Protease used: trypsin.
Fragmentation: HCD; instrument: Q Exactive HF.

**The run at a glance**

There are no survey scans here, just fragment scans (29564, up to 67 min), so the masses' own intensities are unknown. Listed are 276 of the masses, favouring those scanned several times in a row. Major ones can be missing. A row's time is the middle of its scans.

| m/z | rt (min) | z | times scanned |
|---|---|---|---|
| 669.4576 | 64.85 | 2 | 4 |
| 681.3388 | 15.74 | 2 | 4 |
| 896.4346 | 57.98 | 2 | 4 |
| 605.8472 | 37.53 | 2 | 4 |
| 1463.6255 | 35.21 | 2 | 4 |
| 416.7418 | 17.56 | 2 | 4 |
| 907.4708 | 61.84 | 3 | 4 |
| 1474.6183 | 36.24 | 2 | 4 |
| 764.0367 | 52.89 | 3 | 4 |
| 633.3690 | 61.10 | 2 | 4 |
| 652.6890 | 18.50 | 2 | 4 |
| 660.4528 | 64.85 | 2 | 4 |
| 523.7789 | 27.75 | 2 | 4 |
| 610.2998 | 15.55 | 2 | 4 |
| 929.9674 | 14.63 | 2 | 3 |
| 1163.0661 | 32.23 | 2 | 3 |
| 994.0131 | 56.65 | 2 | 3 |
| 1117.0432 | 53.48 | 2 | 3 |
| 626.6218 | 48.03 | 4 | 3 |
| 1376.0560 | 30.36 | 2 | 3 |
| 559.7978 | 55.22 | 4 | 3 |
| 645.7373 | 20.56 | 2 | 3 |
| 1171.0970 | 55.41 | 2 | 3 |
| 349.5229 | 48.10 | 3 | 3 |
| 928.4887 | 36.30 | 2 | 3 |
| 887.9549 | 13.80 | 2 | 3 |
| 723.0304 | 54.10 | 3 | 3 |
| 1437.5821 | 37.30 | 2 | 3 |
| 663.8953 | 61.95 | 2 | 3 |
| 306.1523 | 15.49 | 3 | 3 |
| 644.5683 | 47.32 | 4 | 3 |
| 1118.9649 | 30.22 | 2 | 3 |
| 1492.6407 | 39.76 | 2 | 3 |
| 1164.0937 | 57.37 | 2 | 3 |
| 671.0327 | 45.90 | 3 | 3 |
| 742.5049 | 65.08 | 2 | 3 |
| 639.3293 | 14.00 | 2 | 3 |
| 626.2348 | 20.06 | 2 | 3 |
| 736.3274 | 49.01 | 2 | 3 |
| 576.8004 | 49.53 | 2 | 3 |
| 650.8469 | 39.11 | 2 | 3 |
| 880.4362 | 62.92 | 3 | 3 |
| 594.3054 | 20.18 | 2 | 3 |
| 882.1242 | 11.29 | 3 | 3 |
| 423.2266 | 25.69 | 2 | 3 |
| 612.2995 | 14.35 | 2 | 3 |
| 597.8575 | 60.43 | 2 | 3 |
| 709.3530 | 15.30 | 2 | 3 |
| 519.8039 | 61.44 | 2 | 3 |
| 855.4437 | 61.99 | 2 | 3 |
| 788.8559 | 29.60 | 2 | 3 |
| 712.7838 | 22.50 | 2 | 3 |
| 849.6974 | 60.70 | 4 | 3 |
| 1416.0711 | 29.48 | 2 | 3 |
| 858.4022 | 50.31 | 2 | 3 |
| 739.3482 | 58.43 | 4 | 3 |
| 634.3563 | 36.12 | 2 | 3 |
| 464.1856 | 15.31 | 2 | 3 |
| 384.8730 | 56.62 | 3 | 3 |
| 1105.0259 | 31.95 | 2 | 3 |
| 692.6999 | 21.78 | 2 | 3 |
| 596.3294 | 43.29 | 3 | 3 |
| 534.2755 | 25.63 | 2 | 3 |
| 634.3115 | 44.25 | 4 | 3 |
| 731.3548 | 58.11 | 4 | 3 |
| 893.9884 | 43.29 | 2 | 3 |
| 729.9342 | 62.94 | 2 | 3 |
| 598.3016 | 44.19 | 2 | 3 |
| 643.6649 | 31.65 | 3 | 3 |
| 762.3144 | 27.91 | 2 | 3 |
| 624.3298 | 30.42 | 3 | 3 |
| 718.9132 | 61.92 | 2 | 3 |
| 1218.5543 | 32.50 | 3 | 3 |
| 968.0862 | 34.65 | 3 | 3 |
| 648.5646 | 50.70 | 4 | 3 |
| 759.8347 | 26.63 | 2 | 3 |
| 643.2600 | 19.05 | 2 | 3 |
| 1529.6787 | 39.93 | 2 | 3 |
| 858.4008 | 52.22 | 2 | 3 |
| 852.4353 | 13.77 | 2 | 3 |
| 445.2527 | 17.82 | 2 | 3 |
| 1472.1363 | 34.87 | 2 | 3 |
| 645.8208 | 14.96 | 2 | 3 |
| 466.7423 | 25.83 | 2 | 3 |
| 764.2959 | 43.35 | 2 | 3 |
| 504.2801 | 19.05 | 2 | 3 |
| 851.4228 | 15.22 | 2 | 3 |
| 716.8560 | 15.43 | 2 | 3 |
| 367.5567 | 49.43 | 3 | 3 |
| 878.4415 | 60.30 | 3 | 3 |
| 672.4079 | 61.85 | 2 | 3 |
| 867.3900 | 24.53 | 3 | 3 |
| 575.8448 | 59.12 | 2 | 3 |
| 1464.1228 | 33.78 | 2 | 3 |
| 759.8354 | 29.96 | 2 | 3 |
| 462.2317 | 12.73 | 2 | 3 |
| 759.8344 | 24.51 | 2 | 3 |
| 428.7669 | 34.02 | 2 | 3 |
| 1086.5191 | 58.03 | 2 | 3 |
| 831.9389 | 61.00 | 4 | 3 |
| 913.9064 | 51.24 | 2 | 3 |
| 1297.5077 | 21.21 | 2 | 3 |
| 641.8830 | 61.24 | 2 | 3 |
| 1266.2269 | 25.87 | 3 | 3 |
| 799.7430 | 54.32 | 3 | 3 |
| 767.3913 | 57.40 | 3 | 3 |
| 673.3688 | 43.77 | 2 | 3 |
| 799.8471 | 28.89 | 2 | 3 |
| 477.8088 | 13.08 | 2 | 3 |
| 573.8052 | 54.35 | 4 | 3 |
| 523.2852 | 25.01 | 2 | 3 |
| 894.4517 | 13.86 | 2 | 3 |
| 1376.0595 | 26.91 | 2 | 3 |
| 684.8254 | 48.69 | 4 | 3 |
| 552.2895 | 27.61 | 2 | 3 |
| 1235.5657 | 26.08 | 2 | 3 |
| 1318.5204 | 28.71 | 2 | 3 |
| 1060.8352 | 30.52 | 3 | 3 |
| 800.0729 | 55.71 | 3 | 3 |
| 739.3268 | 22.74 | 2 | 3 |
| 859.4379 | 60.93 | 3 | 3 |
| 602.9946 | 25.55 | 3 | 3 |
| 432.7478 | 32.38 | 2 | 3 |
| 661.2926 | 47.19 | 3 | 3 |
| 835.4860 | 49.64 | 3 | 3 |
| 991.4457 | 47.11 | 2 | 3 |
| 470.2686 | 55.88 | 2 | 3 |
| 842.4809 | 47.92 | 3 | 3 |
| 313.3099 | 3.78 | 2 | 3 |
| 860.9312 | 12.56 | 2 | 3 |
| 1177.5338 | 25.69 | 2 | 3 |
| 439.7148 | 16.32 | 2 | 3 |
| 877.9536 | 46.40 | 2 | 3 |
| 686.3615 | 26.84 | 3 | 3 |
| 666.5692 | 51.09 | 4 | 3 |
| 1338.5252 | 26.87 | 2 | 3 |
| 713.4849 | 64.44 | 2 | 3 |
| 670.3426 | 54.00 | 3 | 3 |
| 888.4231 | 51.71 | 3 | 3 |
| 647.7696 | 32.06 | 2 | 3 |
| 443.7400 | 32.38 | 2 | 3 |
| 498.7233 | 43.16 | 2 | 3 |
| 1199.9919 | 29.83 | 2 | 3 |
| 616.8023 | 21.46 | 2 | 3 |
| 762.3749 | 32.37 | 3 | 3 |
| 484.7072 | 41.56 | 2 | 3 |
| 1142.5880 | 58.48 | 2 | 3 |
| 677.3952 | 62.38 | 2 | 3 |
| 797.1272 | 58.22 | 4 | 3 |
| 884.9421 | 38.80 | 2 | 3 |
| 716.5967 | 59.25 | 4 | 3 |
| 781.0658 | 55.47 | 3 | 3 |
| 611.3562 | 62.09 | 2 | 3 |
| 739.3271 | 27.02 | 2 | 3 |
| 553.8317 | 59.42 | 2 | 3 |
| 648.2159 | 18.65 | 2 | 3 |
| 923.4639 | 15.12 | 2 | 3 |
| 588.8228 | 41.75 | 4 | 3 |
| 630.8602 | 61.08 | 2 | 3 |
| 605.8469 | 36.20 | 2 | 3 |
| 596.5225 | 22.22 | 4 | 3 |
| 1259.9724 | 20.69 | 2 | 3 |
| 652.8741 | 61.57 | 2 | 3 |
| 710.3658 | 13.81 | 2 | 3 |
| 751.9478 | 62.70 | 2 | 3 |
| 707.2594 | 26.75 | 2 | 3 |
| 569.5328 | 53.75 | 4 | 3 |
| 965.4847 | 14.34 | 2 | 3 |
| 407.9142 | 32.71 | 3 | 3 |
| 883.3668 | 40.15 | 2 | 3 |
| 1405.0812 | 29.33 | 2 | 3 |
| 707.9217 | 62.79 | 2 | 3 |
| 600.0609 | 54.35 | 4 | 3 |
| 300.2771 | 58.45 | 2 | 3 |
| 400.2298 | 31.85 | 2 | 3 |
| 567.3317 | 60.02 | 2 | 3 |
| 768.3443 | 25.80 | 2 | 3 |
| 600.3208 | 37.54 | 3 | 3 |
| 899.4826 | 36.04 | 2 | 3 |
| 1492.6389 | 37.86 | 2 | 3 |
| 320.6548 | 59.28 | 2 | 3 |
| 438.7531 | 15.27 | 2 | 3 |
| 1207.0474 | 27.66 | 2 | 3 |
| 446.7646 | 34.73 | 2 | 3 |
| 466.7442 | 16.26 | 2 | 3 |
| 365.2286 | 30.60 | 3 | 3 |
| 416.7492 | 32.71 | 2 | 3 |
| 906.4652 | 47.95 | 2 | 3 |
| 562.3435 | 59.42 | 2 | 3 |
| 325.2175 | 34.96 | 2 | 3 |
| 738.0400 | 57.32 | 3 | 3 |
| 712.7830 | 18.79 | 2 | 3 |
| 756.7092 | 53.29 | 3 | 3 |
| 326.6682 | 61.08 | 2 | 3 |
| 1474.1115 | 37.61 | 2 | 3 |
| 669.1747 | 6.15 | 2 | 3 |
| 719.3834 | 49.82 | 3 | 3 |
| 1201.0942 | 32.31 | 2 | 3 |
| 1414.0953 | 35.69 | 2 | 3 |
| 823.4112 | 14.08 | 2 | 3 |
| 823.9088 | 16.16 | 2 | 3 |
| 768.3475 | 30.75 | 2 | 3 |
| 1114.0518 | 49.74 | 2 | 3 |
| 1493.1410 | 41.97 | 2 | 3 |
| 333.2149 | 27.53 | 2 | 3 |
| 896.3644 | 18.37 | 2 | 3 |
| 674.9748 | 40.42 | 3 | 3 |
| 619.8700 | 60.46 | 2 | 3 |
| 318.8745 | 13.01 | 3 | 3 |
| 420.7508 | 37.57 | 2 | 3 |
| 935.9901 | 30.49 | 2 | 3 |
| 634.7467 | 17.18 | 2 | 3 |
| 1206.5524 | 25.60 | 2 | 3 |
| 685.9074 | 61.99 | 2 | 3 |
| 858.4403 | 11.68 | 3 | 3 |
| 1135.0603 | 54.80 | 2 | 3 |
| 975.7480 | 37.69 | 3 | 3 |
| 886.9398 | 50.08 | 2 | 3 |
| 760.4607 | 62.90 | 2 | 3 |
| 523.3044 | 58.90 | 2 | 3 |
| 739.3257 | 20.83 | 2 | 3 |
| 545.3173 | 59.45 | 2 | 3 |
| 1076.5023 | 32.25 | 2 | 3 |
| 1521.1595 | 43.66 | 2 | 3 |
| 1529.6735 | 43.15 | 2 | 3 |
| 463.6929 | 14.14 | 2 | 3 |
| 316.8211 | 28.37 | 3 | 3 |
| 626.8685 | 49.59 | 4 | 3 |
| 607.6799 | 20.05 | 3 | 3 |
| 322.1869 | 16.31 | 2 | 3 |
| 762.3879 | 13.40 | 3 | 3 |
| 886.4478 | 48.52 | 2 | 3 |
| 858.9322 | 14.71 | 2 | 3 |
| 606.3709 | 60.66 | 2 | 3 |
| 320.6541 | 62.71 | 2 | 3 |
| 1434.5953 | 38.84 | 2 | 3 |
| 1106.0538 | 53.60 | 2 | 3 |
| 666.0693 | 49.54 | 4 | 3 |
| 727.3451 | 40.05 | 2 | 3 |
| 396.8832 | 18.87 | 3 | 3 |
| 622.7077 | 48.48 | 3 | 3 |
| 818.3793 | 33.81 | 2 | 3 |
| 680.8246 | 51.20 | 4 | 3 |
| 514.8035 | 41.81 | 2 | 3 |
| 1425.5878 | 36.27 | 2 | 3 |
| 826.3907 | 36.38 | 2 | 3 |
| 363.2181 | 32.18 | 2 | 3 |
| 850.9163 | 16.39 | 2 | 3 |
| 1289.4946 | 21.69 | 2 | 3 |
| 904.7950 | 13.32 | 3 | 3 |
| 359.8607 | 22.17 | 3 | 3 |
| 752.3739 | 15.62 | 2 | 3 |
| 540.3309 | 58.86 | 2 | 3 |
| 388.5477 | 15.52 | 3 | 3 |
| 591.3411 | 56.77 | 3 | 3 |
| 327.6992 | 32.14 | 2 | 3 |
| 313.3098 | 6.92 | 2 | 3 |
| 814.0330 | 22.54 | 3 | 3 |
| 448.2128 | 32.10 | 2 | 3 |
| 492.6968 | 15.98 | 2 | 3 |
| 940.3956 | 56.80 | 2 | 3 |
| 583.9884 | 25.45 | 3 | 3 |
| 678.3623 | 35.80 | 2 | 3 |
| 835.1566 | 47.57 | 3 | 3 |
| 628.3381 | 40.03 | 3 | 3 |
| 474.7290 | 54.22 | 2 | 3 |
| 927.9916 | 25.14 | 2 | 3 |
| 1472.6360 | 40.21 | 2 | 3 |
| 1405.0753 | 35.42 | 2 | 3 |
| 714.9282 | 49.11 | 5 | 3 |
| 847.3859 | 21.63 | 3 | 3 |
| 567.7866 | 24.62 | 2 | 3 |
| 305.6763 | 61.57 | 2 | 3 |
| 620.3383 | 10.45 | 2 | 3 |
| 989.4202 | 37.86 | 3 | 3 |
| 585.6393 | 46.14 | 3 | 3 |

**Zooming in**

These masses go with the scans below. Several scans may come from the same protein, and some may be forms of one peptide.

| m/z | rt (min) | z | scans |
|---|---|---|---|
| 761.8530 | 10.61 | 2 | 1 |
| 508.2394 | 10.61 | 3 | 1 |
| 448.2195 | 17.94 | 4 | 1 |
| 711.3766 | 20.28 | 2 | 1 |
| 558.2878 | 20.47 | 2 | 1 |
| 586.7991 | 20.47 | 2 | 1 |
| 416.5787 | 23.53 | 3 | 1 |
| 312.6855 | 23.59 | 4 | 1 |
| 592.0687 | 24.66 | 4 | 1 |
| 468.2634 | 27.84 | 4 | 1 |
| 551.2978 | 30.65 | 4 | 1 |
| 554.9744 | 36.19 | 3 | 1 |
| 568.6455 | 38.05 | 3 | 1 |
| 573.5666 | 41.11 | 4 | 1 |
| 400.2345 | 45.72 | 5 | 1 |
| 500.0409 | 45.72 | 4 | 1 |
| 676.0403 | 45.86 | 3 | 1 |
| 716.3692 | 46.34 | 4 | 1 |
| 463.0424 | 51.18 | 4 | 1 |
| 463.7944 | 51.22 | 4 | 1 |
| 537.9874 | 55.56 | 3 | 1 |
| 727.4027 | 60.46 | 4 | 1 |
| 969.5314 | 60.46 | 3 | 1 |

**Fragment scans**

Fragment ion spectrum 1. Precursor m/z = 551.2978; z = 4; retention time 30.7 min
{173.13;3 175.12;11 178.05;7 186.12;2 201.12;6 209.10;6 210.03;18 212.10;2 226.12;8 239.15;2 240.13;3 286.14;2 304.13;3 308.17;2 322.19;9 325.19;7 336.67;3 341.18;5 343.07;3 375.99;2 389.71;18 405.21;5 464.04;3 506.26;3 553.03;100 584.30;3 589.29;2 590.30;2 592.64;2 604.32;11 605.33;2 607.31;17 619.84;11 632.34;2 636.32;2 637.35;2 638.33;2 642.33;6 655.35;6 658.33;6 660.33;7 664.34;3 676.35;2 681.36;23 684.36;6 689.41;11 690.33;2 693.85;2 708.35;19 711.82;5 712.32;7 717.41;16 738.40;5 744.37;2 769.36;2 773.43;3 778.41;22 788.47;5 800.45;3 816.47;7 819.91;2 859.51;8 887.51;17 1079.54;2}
Assignments: y1 = 175.12; internal-VDA = 286.14; internal-VAH = 308.17; y3 = 405.21; y4 = 506.26; y5-H2O = 589.29; b5 = 604.32; y5 = 607.31; b11(2+) = 619.84; b12(2+) = 655.35; y12(2+) = 658.33; a6 = 689.41; y6-H2O = 690.33; y13(2+) = 693.85; y6 = 708.35; b6 = 717.41; a7 = 788.47; b7 = 816.47; a8 = 859.51; b8 = 887.51; y10 = 1079.54
Hits:
1. YRNIGIVAHVDAGKTTTTER	high, 99%

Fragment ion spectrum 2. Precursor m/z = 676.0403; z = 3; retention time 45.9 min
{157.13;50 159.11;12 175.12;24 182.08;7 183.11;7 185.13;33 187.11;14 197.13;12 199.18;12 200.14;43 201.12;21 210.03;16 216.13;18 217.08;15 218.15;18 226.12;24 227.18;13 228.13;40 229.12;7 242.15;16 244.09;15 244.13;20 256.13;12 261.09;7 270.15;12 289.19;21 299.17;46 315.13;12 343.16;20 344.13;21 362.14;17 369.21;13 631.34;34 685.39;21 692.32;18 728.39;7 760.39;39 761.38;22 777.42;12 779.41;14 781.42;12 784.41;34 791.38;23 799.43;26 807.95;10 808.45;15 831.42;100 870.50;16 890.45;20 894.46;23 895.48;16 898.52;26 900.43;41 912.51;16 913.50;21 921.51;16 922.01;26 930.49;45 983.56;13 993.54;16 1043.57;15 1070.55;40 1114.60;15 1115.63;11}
Assignments: a2 = 157.13; b2 = 185.13; y2-H2O = 200.14; y2-NH3 = 201.12; internal-DK-CO = 216.13; y2 = 218.15; internal-IN = 228.13; internal-EV = 229.12; internal-NE = 244.09; internal-DK = 244.13; y3 = 289.19; b3 = 299.17; internal-NEA = 315.13; internal-EVN = 343.16; y6 = 631.34; y7 = 760.39; b7 = 784.41; y15-NH3(2+) = 799.43; y15(2+) = 807.95; y15(2+) 13C = 808.45; y8 = 831.42; b8-NH3 = 895.48; b8 = 912.51; y17(2+) = 921.51; y17(2+) 13C = 922.01; y9 = 930.49; b9 = 983.56; y10 = 1043.57; y11 = 1114.60
Hits:
1. AINLEDKKAIVAEVNEAAK	high, 99%

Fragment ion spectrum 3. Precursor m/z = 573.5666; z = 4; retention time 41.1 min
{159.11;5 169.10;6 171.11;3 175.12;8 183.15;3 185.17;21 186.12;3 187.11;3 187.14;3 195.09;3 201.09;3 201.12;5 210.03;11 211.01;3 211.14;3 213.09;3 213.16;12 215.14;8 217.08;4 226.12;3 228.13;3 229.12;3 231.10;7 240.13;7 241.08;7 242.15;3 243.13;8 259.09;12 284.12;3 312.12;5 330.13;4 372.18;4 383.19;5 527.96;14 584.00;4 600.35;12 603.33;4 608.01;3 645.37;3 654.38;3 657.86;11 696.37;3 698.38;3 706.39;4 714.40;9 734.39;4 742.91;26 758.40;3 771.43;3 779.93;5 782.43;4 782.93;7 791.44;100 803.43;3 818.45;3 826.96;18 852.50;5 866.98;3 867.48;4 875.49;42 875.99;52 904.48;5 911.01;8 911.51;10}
Assignments: internal-AP = 169.10; internal-GL = 171.11; y1 = 175.12; a2 = 185.17; internal-EA = 201.09; internal-LD-CO = 201.12; b2 = 213.16; internal-LE-CO = 215.14; internal-APG = 226.12; internal-LD = 229.12; internal-EE-CO = 231.10; internal-APA = 240.13; internal-EE-H2O = 241.08; internal-LE = 243.13; internal-EE = 259.09; internal-EEA-H2O = 312.12; internal-EEA = 330.13; internal-LEE = 372.18; internal-PGLD = 383.19; y14(3+) = 527.96; y16(3+) = 584.00; y10(2+) = 600.35; y11(2+) = 657.86; y6-NH3 = 698.38; y12(2+) = 714.40; y13(2+) = 742.91; y14-H2O(2+) = 782.43; y14-NH3(2+) = 782.93; y14(2+) = 791.44; y15-NH3(2+) = 818.45; y15(2+) = 826.96; y16-NH3(2+) = 866.98; y16-NH3(2+) 13C = 867.48; y16(2+) = 875.49; y16(2+) 13C = 875.99; y17(2+) = 911.01; y17(2+) 13C = 911.51
Hits:
1. VLEEAPAPGLDEKARQEVLAR	high, 99%

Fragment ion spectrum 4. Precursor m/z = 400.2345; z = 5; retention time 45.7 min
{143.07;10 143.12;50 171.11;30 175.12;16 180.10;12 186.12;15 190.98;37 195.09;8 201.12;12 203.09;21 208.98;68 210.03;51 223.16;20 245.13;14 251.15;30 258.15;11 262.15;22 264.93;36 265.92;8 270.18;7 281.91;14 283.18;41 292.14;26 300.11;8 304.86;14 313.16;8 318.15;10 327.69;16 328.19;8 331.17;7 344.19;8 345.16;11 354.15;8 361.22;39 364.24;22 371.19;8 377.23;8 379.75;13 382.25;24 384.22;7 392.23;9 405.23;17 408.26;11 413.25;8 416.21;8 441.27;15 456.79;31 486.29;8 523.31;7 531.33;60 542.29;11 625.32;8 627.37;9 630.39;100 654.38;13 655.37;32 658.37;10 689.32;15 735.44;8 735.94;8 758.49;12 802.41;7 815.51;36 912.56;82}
Assignments: a2 = 143.12; b2 = 171.11; y1 = 175.12; internal-GK = 186.12; internal-GH = 195.09; internal-HI-CO = 223.16; y2-NH3 = 245.13; internal-HI = 251.15; y2 = 262.15; internal-VGI = 270.18; internal-PGK = 283.18; internal-PGH = 292.14; y9(3+) = 304.86; internal-GIM(ox) = 318.15; y3-NH3 = 344.19; y3 = 361.22; internal-IHL = 364.24; y7(2+) = 379.75; internal-PGKV = 382.25; internal-PGHI = 405.23; y8(2+) = 408.26; y9(2+) = 456.79; y5 = 531.33; y6 = 630.39; internal-PGHIHL = 655.37; b7-CH4SO = 658.37; y14(2+) = 735.44; y14(2+) 13C = 735.94; y7 = 758.49; y8 = 815.51; y9 = 912.56
Hits:
1. IGIM(ox)PGHIHLPGKVGIVSR	high, 98%

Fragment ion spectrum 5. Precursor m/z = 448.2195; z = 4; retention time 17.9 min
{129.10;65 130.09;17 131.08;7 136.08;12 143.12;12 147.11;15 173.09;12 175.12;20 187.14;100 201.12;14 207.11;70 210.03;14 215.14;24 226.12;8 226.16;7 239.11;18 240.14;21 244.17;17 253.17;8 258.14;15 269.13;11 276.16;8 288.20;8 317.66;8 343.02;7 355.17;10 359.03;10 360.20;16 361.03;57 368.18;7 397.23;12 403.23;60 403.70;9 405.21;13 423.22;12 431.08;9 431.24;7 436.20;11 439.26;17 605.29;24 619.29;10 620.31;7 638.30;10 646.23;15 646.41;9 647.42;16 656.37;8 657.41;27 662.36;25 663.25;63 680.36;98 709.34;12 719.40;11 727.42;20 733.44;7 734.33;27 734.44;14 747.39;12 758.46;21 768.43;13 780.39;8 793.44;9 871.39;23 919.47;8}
Assignments: b2 = 173.09; b6(2+) = 355.17; y3 = 403.23; b7(2+) = 403.70; y7(2+) = 436.20; y5 = 605.29; b6 = 709.34; y6 = 734.33; y7 = 871.39; b8 = 919.47
Hits:
1. ATHRDQPIHESDLRD	high, 99%

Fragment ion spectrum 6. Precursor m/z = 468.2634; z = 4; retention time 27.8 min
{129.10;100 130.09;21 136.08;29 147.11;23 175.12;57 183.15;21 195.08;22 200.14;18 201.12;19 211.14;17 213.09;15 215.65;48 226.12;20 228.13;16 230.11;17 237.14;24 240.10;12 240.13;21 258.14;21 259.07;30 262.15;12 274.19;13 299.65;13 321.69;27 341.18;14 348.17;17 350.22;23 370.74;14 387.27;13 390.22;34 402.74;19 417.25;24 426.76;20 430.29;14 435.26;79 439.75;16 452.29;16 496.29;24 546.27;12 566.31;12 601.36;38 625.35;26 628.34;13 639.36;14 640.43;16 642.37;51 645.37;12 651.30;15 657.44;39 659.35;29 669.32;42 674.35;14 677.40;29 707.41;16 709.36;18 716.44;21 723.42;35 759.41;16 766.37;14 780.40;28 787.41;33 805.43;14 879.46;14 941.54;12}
Assignments: y1 = 175.12; y3(2+) = 215.65; y5(2+) = 321.69; internal-PDK = 341.18; internal-IVH = 350.22; y6(2+) = 390.22; y3 = 430.29; y7(2+) = 439.75; y8(2+) = 496.29; y10(2+) = 601.36; y5 = 642.37; b7-H2O = 651.30; b7 = 669.32; b8 = 766.37; b9 = 879.46
Hits:
1. APDKAADPIIVHPDVRR	high, 99%

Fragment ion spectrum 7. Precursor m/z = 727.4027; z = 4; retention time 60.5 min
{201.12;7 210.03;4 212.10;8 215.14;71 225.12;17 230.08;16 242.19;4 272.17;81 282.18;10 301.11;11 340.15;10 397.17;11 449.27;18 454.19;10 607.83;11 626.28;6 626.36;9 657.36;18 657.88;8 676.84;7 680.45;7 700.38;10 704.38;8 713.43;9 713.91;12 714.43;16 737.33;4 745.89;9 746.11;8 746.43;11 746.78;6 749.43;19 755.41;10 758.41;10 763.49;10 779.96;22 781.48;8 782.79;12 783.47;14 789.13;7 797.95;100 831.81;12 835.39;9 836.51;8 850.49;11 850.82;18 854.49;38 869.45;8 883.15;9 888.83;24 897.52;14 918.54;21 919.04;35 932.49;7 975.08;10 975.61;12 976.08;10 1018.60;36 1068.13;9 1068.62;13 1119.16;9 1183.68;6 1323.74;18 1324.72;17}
Assignments: internal-TV = 201.12; a2 = 215.14; b2-H2O = 225.12; internal-DGG = 230.08; internal-LK = 242.19; y2 = 272.17; internal-LPA = 282.18; internal-DGGA = 301.11; b3-H2O = 340.15; b4-H2O = 397.17; y7(2+) = 449.27; b5-H2O = 454.19; y10(2+) = 607.83; y11(2+) = 657.36; y12(2+) = 713.91; y20(3+) = 746.11; y13(2+) = 749.43; y14(2+) = 797.95; y24(3+) = 850.49; y24(3+) 13C = 850.82; y15(2+) = 854.49; y25(3+) = 888.83; y7 = 897.52; y16(2+) = 918.54; y16(2+) 13C = 919.04; y17(2+) = 975.08; y18(2+) = 1018.60; y19(2+) = 1068.13; y25-H2O(2+) = 1323.74
Hits:
1. EIDGGAQTVSLKLPAIVTTDLRLNEPR	high, 99%

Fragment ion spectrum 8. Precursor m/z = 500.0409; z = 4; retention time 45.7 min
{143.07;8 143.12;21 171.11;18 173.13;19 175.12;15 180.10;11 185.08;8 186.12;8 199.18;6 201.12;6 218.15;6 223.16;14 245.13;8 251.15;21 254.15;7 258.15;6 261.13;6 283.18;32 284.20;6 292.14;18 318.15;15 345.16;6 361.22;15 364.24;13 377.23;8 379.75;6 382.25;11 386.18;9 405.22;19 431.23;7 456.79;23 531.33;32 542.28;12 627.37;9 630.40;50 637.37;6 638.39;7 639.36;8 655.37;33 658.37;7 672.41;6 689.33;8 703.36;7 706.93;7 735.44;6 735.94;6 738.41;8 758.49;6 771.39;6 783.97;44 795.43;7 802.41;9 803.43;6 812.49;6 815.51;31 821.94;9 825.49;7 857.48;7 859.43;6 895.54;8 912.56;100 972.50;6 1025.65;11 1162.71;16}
Same neutral mass as scan 4, in a different charge state and at about the same time. Recurring here: that scan's y5, y6, y7, y7(2+), y8, y9, y9(2+) and y14(2+).
Assignments: a2 = 143.12; b2 = 171.11; y1 = 175.12; internal-GK = 186.12; internal-HI-CO = 223.16; y2-NH3 = 245.13; internal-HI = 251.15; internal-IM(ox) = 261.13; internal-PGK = 283.18; b3 = 284.20; internal-PGH = 292.14; internal-GIM(ox) = 318.15; y3 = 361.22; internal-IHL = 364.24; y7(2+) = 379.75; internal-PGKV = 382.25; internal-PGHI = 405.22; b4 = 431.23; y9(2+) = 456.79; y5 = 531.33; internal-PGHIH = 542.28; y6 = 630.40; y12(2+) = 638.39; internal-PGHIHL = 655.37; y13(2+) = 706.93; y14(2+) = 735.44; y14(2+) 13C = 735.94; y7 = 758.49; y15(2+) = 783.97; y8 = 815.51; y16-CH4SO(2+) = 825.49; y16(2+) = 857.48; y9-NH3 = 895.54; y9 = 912.56; b9 = 972.50; y10 = 1025.65; y11 = 1162.71
Hits:
1. IGIM(ox)PGHIHLPGKVGIVSR	high, 99%

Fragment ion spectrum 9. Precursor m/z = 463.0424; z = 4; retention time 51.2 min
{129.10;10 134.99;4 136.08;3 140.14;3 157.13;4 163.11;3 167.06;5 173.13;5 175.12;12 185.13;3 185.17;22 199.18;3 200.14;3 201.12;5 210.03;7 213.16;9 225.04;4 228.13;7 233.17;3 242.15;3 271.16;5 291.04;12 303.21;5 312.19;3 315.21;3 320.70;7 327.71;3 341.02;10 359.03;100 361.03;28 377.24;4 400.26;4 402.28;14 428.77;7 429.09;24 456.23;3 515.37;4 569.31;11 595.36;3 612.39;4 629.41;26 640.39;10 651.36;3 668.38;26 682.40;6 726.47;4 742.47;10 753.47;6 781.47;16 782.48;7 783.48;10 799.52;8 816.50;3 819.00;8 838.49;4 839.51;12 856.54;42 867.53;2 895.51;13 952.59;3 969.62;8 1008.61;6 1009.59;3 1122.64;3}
Assignments: internal-LA-CO = 157.13; y1 = 175.12; internal-LA = 185.13; a2 = 185.17; internal-LN-CO = 200.14; b2 = 213.16; internal-LN = 228.13; y2 = 303.21; y5(2+) = 315.21; y7(2+) = 400.26; y3 = 402.28; y8(2+) = 428.77; internal-ANNR = 456.23; y4 = 515.37; y5-NH3 = 612.39; y5 = 629.41; a6 = 640.39; b6-NH3 = 651.36; b6 = 668.38; y13(2+) = 726.47; a7 = 753.47; b7 = 781.47; y7-NH3 = 782.48; y14(2+) = 783.48; y7 = 799.52; y15(2+) = 819.00; y8-NH3 = 839.51; y8 = 856.54; y9-NH3 = 952.59; y9 = 969.62
Hits:
1. VLANNRLVIGGLNLVKR	high, 99%

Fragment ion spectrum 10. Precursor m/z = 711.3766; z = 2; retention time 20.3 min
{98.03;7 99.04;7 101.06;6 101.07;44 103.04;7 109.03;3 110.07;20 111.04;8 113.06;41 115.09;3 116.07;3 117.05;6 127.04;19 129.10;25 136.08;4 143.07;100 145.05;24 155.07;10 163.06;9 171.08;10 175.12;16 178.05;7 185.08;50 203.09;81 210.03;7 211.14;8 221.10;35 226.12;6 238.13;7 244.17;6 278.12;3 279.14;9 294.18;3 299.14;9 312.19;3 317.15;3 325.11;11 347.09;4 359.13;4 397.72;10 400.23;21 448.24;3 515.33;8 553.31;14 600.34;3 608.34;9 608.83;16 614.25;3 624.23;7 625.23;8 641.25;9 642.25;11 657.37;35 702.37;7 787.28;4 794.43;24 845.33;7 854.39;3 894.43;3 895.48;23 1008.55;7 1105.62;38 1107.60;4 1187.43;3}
Assignments: immonium Q = 101.07; immonium H = 110.07; b2-H2O = 171.08; y1 = 175.12; internal-PLT-H2O = 294.18; b3-H2O = 299.14; internal-PLT = 312.19; b3 = 317.15; y7(2+) = 397.72; y3 = 400.23; y8(2+) = 448.24; y10(2+) = 553.31; y5 = 600.34; y11-H2O(2+) = 608.34; y11-NH3(2+) = 608.83; y6 = 657.37; precursor-H2O(2+) = 702.37; y7 = 794.43; y8 = 895.48; y9 = 1008.55; y10 = 1105.62
Hits:
1. STQPLTHGTVPQR	high, 99%

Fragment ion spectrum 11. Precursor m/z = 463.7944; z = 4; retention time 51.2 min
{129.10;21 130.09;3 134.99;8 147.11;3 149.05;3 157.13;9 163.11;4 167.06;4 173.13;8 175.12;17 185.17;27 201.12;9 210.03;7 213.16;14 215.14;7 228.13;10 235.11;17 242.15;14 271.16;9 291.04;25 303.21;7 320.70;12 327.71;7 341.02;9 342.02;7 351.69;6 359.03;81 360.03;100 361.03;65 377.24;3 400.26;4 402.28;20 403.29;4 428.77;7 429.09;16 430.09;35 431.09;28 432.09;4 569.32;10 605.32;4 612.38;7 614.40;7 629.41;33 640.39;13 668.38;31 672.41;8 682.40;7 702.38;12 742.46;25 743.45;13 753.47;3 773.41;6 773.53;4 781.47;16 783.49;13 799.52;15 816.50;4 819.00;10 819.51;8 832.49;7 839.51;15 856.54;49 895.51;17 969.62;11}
Assignments: y1 = 175.12; a2 = 185.17; b2 = 213.16; internal-IGG = 228.13; y2 = 303.21; y7(2+) = 400.26; y3 = 402.28; y8(2+) = 428.77; y5-NH3 = 612.38; y5 = 629.41; a6 = 640.39; b6 = 668.38; a7 = 753.47; b7 = 781.47; y14(2+) = 783.49; y7 = 799.52; y15(2+) = 819.00; y8-NH3 = 839.51; y8 = 856.54; y9 = 969.62
Hits:
1. VLANNRLVIGGLNLVKR picked at isotope +3	high, 99%

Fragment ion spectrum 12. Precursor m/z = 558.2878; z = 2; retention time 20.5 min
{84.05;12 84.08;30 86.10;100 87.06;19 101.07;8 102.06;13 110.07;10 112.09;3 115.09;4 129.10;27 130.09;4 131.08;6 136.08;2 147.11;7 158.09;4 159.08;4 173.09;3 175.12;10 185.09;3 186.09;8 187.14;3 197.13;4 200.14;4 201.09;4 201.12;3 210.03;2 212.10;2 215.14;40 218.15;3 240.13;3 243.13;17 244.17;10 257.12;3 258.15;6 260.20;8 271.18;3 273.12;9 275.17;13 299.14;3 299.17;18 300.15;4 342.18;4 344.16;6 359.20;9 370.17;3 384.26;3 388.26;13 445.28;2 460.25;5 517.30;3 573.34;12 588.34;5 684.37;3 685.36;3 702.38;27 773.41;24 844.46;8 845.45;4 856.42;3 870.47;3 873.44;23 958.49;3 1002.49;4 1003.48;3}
Assignments: immonium E-H2O = 84.05; immonium K-NH3 = 84.08; immonium L/I = 86.10; immonium N = 87.06; immonium E = 102.06; y1-H2O = 129.10; y1-NH3 = 130.09; y1 = 147.11; internal-NA-CO = 158.09; internal-AE-CO = 173.09; internal-NA = 186.09; y2-H2O = 200.14; internal-AE = 201.09; y2-NH3 = 201.12; a2 = 215.14; y2 = 218.15; b2 = 243.13; y3-NH3 = 258.15; y3 = 275.17; b3 = 300.15; y4 = 388.26; y5 = 517.30; y6 = 588.34; y7-H2O = 684.37; y7 = 702.38; y9-NH3 = 856.42; y9 = 873.44; y10 = 1002.49
Hits:
1. LEGNNAELGAK	high, 99%

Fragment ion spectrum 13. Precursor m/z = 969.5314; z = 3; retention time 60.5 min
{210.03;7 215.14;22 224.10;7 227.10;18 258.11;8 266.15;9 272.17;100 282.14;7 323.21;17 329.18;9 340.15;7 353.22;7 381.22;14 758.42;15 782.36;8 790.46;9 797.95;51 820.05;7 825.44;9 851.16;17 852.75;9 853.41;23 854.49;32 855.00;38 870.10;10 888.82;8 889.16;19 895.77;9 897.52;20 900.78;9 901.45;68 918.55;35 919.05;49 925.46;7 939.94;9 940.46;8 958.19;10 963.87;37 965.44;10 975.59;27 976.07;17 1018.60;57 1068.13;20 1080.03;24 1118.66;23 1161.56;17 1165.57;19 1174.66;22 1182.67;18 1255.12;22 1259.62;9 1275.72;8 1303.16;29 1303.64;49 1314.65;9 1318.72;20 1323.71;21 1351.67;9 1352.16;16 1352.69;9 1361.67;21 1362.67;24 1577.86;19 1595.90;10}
Same neutral mass as scan 7, at another charge and at about the same time. Shared peaks include scan 7's y2, y14(2+), y15(2+), y16(2+), y18(2+) and y19(2+).
Assignments: a2 = 215.14; y2 = 272.17; internal-QTV = 329.18; b3-H2O = 340.15; y14(2+) = 797.95; b9-H2O = 853.41; y15(2+) = 854.49; y15(2+) 13C = 855.00; y16(2+) = 918.55; y16(2+) 13C = 919.05; precursor-NH3(3+) = 963.87; y18(2+) = 1018.60; y19(2+) = 1068.13; y20(2+) = 1118.66; y14-NH3 = 1577.86
Hits:
1. EIDGGAQTVSLKLPAIVTTDLRLNEPR	fairly high, 90%

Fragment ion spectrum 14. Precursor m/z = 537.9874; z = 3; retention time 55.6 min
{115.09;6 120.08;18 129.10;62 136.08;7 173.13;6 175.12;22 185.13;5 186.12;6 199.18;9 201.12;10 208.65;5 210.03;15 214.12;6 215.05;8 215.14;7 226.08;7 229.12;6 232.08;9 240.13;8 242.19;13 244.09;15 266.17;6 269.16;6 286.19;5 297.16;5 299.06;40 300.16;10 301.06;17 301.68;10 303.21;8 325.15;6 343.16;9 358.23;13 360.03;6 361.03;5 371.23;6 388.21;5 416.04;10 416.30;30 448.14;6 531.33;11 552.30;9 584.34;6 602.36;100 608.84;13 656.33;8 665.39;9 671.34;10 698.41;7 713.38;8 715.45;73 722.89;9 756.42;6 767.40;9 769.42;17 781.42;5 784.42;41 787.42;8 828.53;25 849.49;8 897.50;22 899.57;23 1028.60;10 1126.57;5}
Assignments: y1 = 175.12; internal-AL = 185.13; internal-NV-CO = 186.12; internal-VE-CO = 201.12; y3(2+) = 208.65; internal-NV = 214.12; internal-EN-H2O = 226.08; internal-VE = 229.12; b2 = 242.19; internal-EN = 244.09; y4(2+) = 266.17; y2-NH3 = 286.19; internal-VEA = 300.16; y5(2+) = 301.68; y2 = 303.21; internal-ENV-H2O = 325.15; internal-ENV = 343.16; y6(2+) = 358.23; b3 = 371.23; y3 = 416.30; y4 = 531.33; b5 = 584.34; y5 = 602.36; y6-NH3 = 698.41; b6 = 713.38; y6 = 715.45; a7 = 756.42; b7-NH3 = 767.40; b7 = 784.42; y7 = 828.53; b8 = 897.50; y8 = 899.57; y9 = 1028.60
Hits:
1. LKENVEALIADLKR	high, 98%

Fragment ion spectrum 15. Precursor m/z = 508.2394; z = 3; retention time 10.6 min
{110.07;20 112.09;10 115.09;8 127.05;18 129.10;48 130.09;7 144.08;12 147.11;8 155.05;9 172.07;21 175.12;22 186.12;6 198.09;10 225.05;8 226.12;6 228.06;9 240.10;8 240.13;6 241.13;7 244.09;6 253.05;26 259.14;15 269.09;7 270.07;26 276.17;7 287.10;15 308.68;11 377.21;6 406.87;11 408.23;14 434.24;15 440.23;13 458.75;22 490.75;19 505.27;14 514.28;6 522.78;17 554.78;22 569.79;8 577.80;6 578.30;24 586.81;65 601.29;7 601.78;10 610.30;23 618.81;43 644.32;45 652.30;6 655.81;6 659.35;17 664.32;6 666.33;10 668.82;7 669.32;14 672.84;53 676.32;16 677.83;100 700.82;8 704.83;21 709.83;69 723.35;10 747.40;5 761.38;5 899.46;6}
Assignments: immonium R-NH3 = 112.09; a2 = 144.08; b2-NH3 = 155.05; b2 = 172.07; y1 = 175.12; y2-NH3 = 259.14; b3-H2O = 269.09; b3-NH3 = 270.07; y2 = 276.17; b3 = 287.10; y3 = 377.21; y8-CH4SO(2+) = 408.23; y4 = 434.24; y8(2+) = 440.23; y9-CH4SO(2+) = 458.75; y9(2+) = 490.75; y5 = 505.27; internal-QQTR = 514.28; y10-CH4SO(2+) = 522.78; y10(2+) = 554.78; y11-CH4SO(2+) = 586.81; y11-NH3(2+) = 610.30; y11(2+) = 618.81; y12-CH4SO(2+) = 644.32; y6 = 652.30; y7-CH4SO = 659.35; y13-CH4SO(2+) = 672.84; y12(2+) = 676.32; y13(2+) = 704.83; y7 = 723.35
Hits:
1. NGDQQTRAM(ox)AGTTR	high, 99%

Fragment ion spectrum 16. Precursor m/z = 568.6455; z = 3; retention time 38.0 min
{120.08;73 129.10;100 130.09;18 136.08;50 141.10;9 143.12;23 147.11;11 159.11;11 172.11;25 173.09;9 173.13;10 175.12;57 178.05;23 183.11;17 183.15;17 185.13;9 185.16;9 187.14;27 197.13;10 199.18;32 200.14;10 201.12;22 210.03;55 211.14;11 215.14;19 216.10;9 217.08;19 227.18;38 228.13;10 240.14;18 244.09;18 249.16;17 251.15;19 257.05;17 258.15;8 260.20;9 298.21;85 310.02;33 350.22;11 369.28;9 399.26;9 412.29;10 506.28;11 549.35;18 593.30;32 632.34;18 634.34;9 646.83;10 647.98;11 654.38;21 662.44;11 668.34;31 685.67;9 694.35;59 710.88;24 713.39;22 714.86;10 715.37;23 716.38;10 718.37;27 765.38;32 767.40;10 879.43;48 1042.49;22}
Assignments: immonium F = 120.08; immonium Y = 136.08; y1 = 175.12; b2-NH3 = 183.11; b2 = 200.14; internal-IVH = 350.22; b4 = 412.29; y4 = 506.28; b5 = 549.35; y5 = 593.30; y11(2+) = 646.83; b6 = 662.44; y6 = 694.35; y7 = 765.38; y8 = 879.43; y9 = 1042.49
Hits:
1. KAIVHLYNATSPSFR	high, 99%

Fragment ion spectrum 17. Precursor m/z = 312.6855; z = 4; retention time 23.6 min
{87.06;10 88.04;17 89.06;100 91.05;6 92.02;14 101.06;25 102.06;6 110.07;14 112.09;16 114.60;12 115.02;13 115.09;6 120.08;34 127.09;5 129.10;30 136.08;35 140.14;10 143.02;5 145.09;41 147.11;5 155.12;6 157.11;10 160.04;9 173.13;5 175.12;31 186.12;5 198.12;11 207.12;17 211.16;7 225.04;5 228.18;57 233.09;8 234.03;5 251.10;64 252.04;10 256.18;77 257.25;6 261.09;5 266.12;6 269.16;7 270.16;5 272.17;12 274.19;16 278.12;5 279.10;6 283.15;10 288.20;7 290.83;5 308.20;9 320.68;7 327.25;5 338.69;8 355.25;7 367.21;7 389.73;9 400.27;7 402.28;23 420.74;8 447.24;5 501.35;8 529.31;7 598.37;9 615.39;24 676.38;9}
Assignments: immonium N = 87.06; immonium D = 88.04; immonium R-NH3 = 112.09; immonium Y = 136.08; y1-H2O = 157.11; y1 = 175.12; a2 = 228.18; b2 = 256.18; y2 = 274.19; y5(2+) = 308.20; a3 = 327.25; b3 = 355.25; y6(2+) = 389.73; y3 = 402.28; y7(2+) = 447.24; y4 = 501.35; y5-NH3 = 598.37; y5 = 615.39
Hits:
1. RVVDYNVKVR	high, 99%

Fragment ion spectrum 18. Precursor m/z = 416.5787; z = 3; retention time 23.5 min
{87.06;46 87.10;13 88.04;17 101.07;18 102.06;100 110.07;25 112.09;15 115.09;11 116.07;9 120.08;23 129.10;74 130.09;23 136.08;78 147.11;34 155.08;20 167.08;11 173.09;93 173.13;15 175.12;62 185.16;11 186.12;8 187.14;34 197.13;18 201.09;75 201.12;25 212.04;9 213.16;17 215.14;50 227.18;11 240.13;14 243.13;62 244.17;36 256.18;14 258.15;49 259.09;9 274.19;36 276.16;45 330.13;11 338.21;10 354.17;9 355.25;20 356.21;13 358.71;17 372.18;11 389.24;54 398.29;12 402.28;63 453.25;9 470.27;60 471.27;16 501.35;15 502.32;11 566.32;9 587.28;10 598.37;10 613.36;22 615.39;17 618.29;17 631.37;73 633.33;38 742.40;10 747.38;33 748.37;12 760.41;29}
Same neutral mass as scan 17, in a different charge state and at about the same time. Recurring here: scan 17's b2, b3, y1, y2, y3, y4 and y5.
Assignments: immonium N = 87.06; immonium D = 88.04; immonium R-NH3 = 112.09; immonium Y = 136.08; y1 = 175.12; b2 = 256.18; y2 = 274.19; b3 = 355.25; y3 = 402.28; b4-NH3 = 453.25; b4 = 470.27; y4 = 501.35; y5-NH3 = 598.37; y5 = 615.39; b5 = 633.33; b6 = 747.38
Hits:
1. RVVDYNVKVR	high, 99%

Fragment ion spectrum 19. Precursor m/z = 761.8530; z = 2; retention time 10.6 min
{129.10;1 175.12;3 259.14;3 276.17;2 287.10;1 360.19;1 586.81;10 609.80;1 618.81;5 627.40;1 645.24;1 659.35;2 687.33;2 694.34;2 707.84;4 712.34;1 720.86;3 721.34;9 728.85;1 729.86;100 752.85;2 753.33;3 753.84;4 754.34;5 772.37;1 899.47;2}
The same neutral mass as scan 15, at another charge and at about the same time. Recurring here: that scan's b3, y1, y2 and y11(2+).
Assignments: y1 = 175.12; y2-NH3 = 259.14; y2 = 276.17; b3 = 287.10; y3-NH3 = 360.19; y11-CH4SO(2+) = 586.81; y11-H2O(2+) = 609.80; y11(2+) = 618.81; y7-CH4SO = 659.35; precursor-CH4SO(2+) = 729.86; precursor-H2O(2+) = 752.85; precursor-NH3(2+) = 753.33
Hits:
1. NGDQQTRAM(ox)AGTTR	low, 60%

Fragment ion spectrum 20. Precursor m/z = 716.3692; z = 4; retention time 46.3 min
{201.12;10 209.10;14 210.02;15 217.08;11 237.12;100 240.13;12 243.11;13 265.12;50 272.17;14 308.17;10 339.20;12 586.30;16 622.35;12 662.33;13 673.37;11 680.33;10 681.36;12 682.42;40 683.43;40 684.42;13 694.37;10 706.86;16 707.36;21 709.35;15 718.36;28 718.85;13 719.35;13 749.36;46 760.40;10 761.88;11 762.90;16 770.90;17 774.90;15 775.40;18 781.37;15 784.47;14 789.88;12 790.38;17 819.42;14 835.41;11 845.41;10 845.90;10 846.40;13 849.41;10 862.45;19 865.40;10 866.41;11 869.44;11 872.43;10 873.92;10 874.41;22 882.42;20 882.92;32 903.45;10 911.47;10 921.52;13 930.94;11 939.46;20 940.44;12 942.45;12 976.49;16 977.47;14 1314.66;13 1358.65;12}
Assignments: b2 = 209.10; y2 = 272.17; b3 = 308.17; internal-PLQ = 339.20; y5 = 586.30; b13-H2O(2+) = 709.35; b13(2+) = 718.36; y6 = 749.36; b14(2+) = 774.90; b14(2+) 13C = 775.40; y7-NH3 = 845.41; y7 = 862.45; b8-NH3 = 911.47; y8 = 976.49; y11 = 1314.66
Hits:
1. HAVLHNQKDAGTYIPLQNLYEGQPR	fairly high, 90%

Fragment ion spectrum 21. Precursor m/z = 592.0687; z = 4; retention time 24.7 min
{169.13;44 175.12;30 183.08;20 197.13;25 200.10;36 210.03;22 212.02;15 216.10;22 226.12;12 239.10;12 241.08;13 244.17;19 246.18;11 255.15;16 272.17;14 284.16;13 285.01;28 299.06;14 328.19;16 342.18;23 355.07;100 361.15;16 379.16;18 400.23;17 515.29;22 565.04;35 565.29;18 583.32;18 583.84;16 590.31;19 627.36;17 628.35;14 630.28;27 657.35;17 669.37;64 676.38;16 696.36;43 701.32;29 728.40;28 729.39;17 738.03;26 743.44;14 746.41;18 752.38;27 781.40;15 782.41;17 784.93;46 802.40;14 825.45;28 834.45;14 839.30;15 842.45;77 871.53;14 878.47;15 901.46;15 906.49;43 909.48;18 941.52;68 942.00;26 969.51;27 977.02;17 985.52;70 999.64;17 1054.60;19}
Assignments: y1 = 175.12; b2-NH3 = 183.08; b2 = 200.10; internal-SAG = 216.10; internal-PVS = 284.16; internal-VEV = 328.19; y18(3+) = 657.35; y6 = 743.44; y13(2+) = 784.93; y14-H2O(2+) = 825.45; y14(2+) = 834.45; y7 = 871.53; y16(2+) = 906.49; y17(2+) = 942.00; y18-NH3(2+) = 977.02; y18(2+) = 985.52; y8 = 999.64
Hits:
1. AQPVSAGSVSSEHEKKQVEVLR	fairly high, 90%

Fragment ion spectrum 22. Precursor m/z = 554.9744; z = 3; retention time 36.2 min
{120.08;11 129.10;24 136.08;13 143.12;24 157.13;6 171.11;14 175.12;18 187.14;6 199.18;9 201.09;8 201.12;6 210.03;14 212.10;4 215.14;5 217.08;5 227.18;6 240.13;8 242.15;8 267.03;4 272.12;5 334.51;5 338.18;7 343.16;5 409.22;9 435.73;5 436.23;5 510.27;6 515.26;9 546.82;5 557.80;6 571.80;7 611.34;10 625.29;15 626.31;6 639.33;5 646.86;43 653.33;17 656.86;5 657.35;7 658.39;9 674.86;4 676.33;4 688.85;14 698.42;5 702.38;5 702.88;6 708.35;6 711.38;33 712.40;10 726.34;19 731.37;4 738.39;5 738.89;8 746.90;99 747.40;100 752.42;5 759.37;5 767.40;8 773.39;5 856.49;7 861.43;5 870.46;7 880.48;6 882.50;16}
Assignments: a2 = 143.12; b2 = 171.11; y1 = 175.12; b3 = 242.15; internal-AEA = 272.12; internal-VAQH = 436.23; y10(2+) = 546.82; y11(2+) = 611.34; y12(2+) = 646.86; y13-H2O(2+) = 702.38; y13-H2O(2+) 13C = 702.88; y13(2+) = 711.38; y14-NH3(2+) = 738.39; y14-NH3(2+) 13C = 738.89; y14(2+) = 746.90; y14(2+) 13C = 747.40; y7 = 752.42
Hits:
1. AVAEAEAIRVAQHAAR	fairly high, 90%
Likely also present: KRHEM(ox)PPHIYAITDTAYR (4+), giving y2 = 338.18; y3 = 409.22; y4 = 510.27; y5 = 625.29; y6 = 726.34

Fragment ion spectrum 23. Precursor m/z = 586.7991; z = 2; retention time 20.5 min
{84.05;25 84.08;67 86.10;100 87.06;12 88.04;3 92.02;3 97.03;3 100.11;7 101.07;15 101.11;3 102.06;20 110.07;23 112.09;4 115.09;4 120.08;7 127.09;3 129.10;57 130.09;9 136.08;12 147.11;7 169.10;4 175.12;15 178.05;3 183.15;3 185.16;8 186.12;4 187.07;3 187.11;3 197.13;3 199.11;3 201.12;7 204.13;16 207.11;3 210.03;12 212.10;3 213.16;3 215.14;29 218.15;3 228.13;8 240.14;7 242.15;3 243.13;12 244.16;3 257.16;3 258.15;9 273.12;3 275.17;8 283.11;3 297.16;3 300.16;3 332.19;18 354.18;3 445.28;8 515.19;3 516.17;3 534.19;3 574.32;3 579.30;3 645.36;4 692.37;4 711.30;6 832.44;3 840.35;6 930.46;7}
Compared with scan 12, the neutral mass is about 57.02 Da heavier. Recurring here: that scan's b2 and b3. Moved by the same mass: scan 12's y1 to 204.13, y2 to 275.17, y3 to 332.19, y4 to 445.28, y5 to 574.32.
Assignments: immonium E-H2O = 84.05; immonium L/I = 86.10; immonium N = 87.06; immonium E = 102.06; y1-H2O = 186.12; y1-NH3 = 187.11; y1 = 204.13; a2 = 215.14; internal-LGA = 242.15; b2 = 243.13; y2-H2O = 257.16; y2-NH3 = 258.15; y2 = 275.17; b3 = 300.16; y3 = 332.19; y4 = 445.28; y5 = 574.32; y6 = 645.36; b7-NH3 = 711.30; y9 = 930.46
Hits:
1. LEGNNAELGAK(cam)	medium, 65%

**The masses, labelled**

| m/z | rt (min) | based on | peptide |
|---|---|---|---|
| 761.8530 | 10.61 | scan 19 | NGDQQTRAM(ox)AGTTR (uncertain) |
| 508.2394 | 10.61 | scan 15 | NGDQQTRAM(ox)AGTTR |
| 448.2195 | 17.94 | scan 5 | ATHRDQPIHESDLRD |
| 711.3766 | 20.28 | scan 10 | STQPLTHGTVPQR |
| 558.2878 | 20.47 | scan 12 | LEGNNAELGAK |
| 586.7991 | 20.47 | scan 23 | LEGNNAELGAK(cam) (uncertain) |
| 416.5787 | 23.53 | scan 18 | RVVDYNVKVR |
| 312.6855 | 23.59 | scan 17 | RVVDYNVKVR |
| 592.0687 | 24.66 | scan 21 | AQPVSAGSVSSEHEKKQVEVLR |
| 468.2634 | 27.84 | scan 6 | APDKAADPIIVHPDVRR |
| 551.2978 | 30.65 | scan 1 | YRNIGIVAHVDAGKTTTTER |
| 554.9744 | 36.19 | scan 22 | AVAEAEAIRVAQHAAR |
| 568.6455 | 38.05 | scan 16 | KAIVHLYNATSPSFR |
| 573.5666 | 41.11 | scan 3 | VLEEAPAPGLDEKARQEVLAR |
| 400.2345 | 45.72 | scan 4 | IGIM(ox)PGHIHLPGKVGIVSR |
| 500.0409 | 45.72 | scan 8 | IGIM(ox)PGHIHLPGKVGIVSR |
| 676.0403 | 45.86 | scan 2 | AINLEDKKAIVAEVNEAAK |
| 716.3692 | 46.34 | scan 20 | HAVLHNQKDAGTYIPLQNLYEGQPR |
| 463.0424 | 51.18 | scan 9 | VLANNRLVIGGLNLVKR |
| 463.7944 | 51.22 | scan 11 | VLANNRLVIGGLNLVKR picked at isotope +3 |
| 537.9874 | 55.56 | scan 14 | LKENVEALIADLKR |
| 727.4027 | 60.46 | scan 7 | EIDGGAQTVSLKLPAIVTTDLRLNEPR |
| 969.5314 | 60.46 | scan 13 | EIDGGAQTVSLKLPAIVTTDLRLNEPR |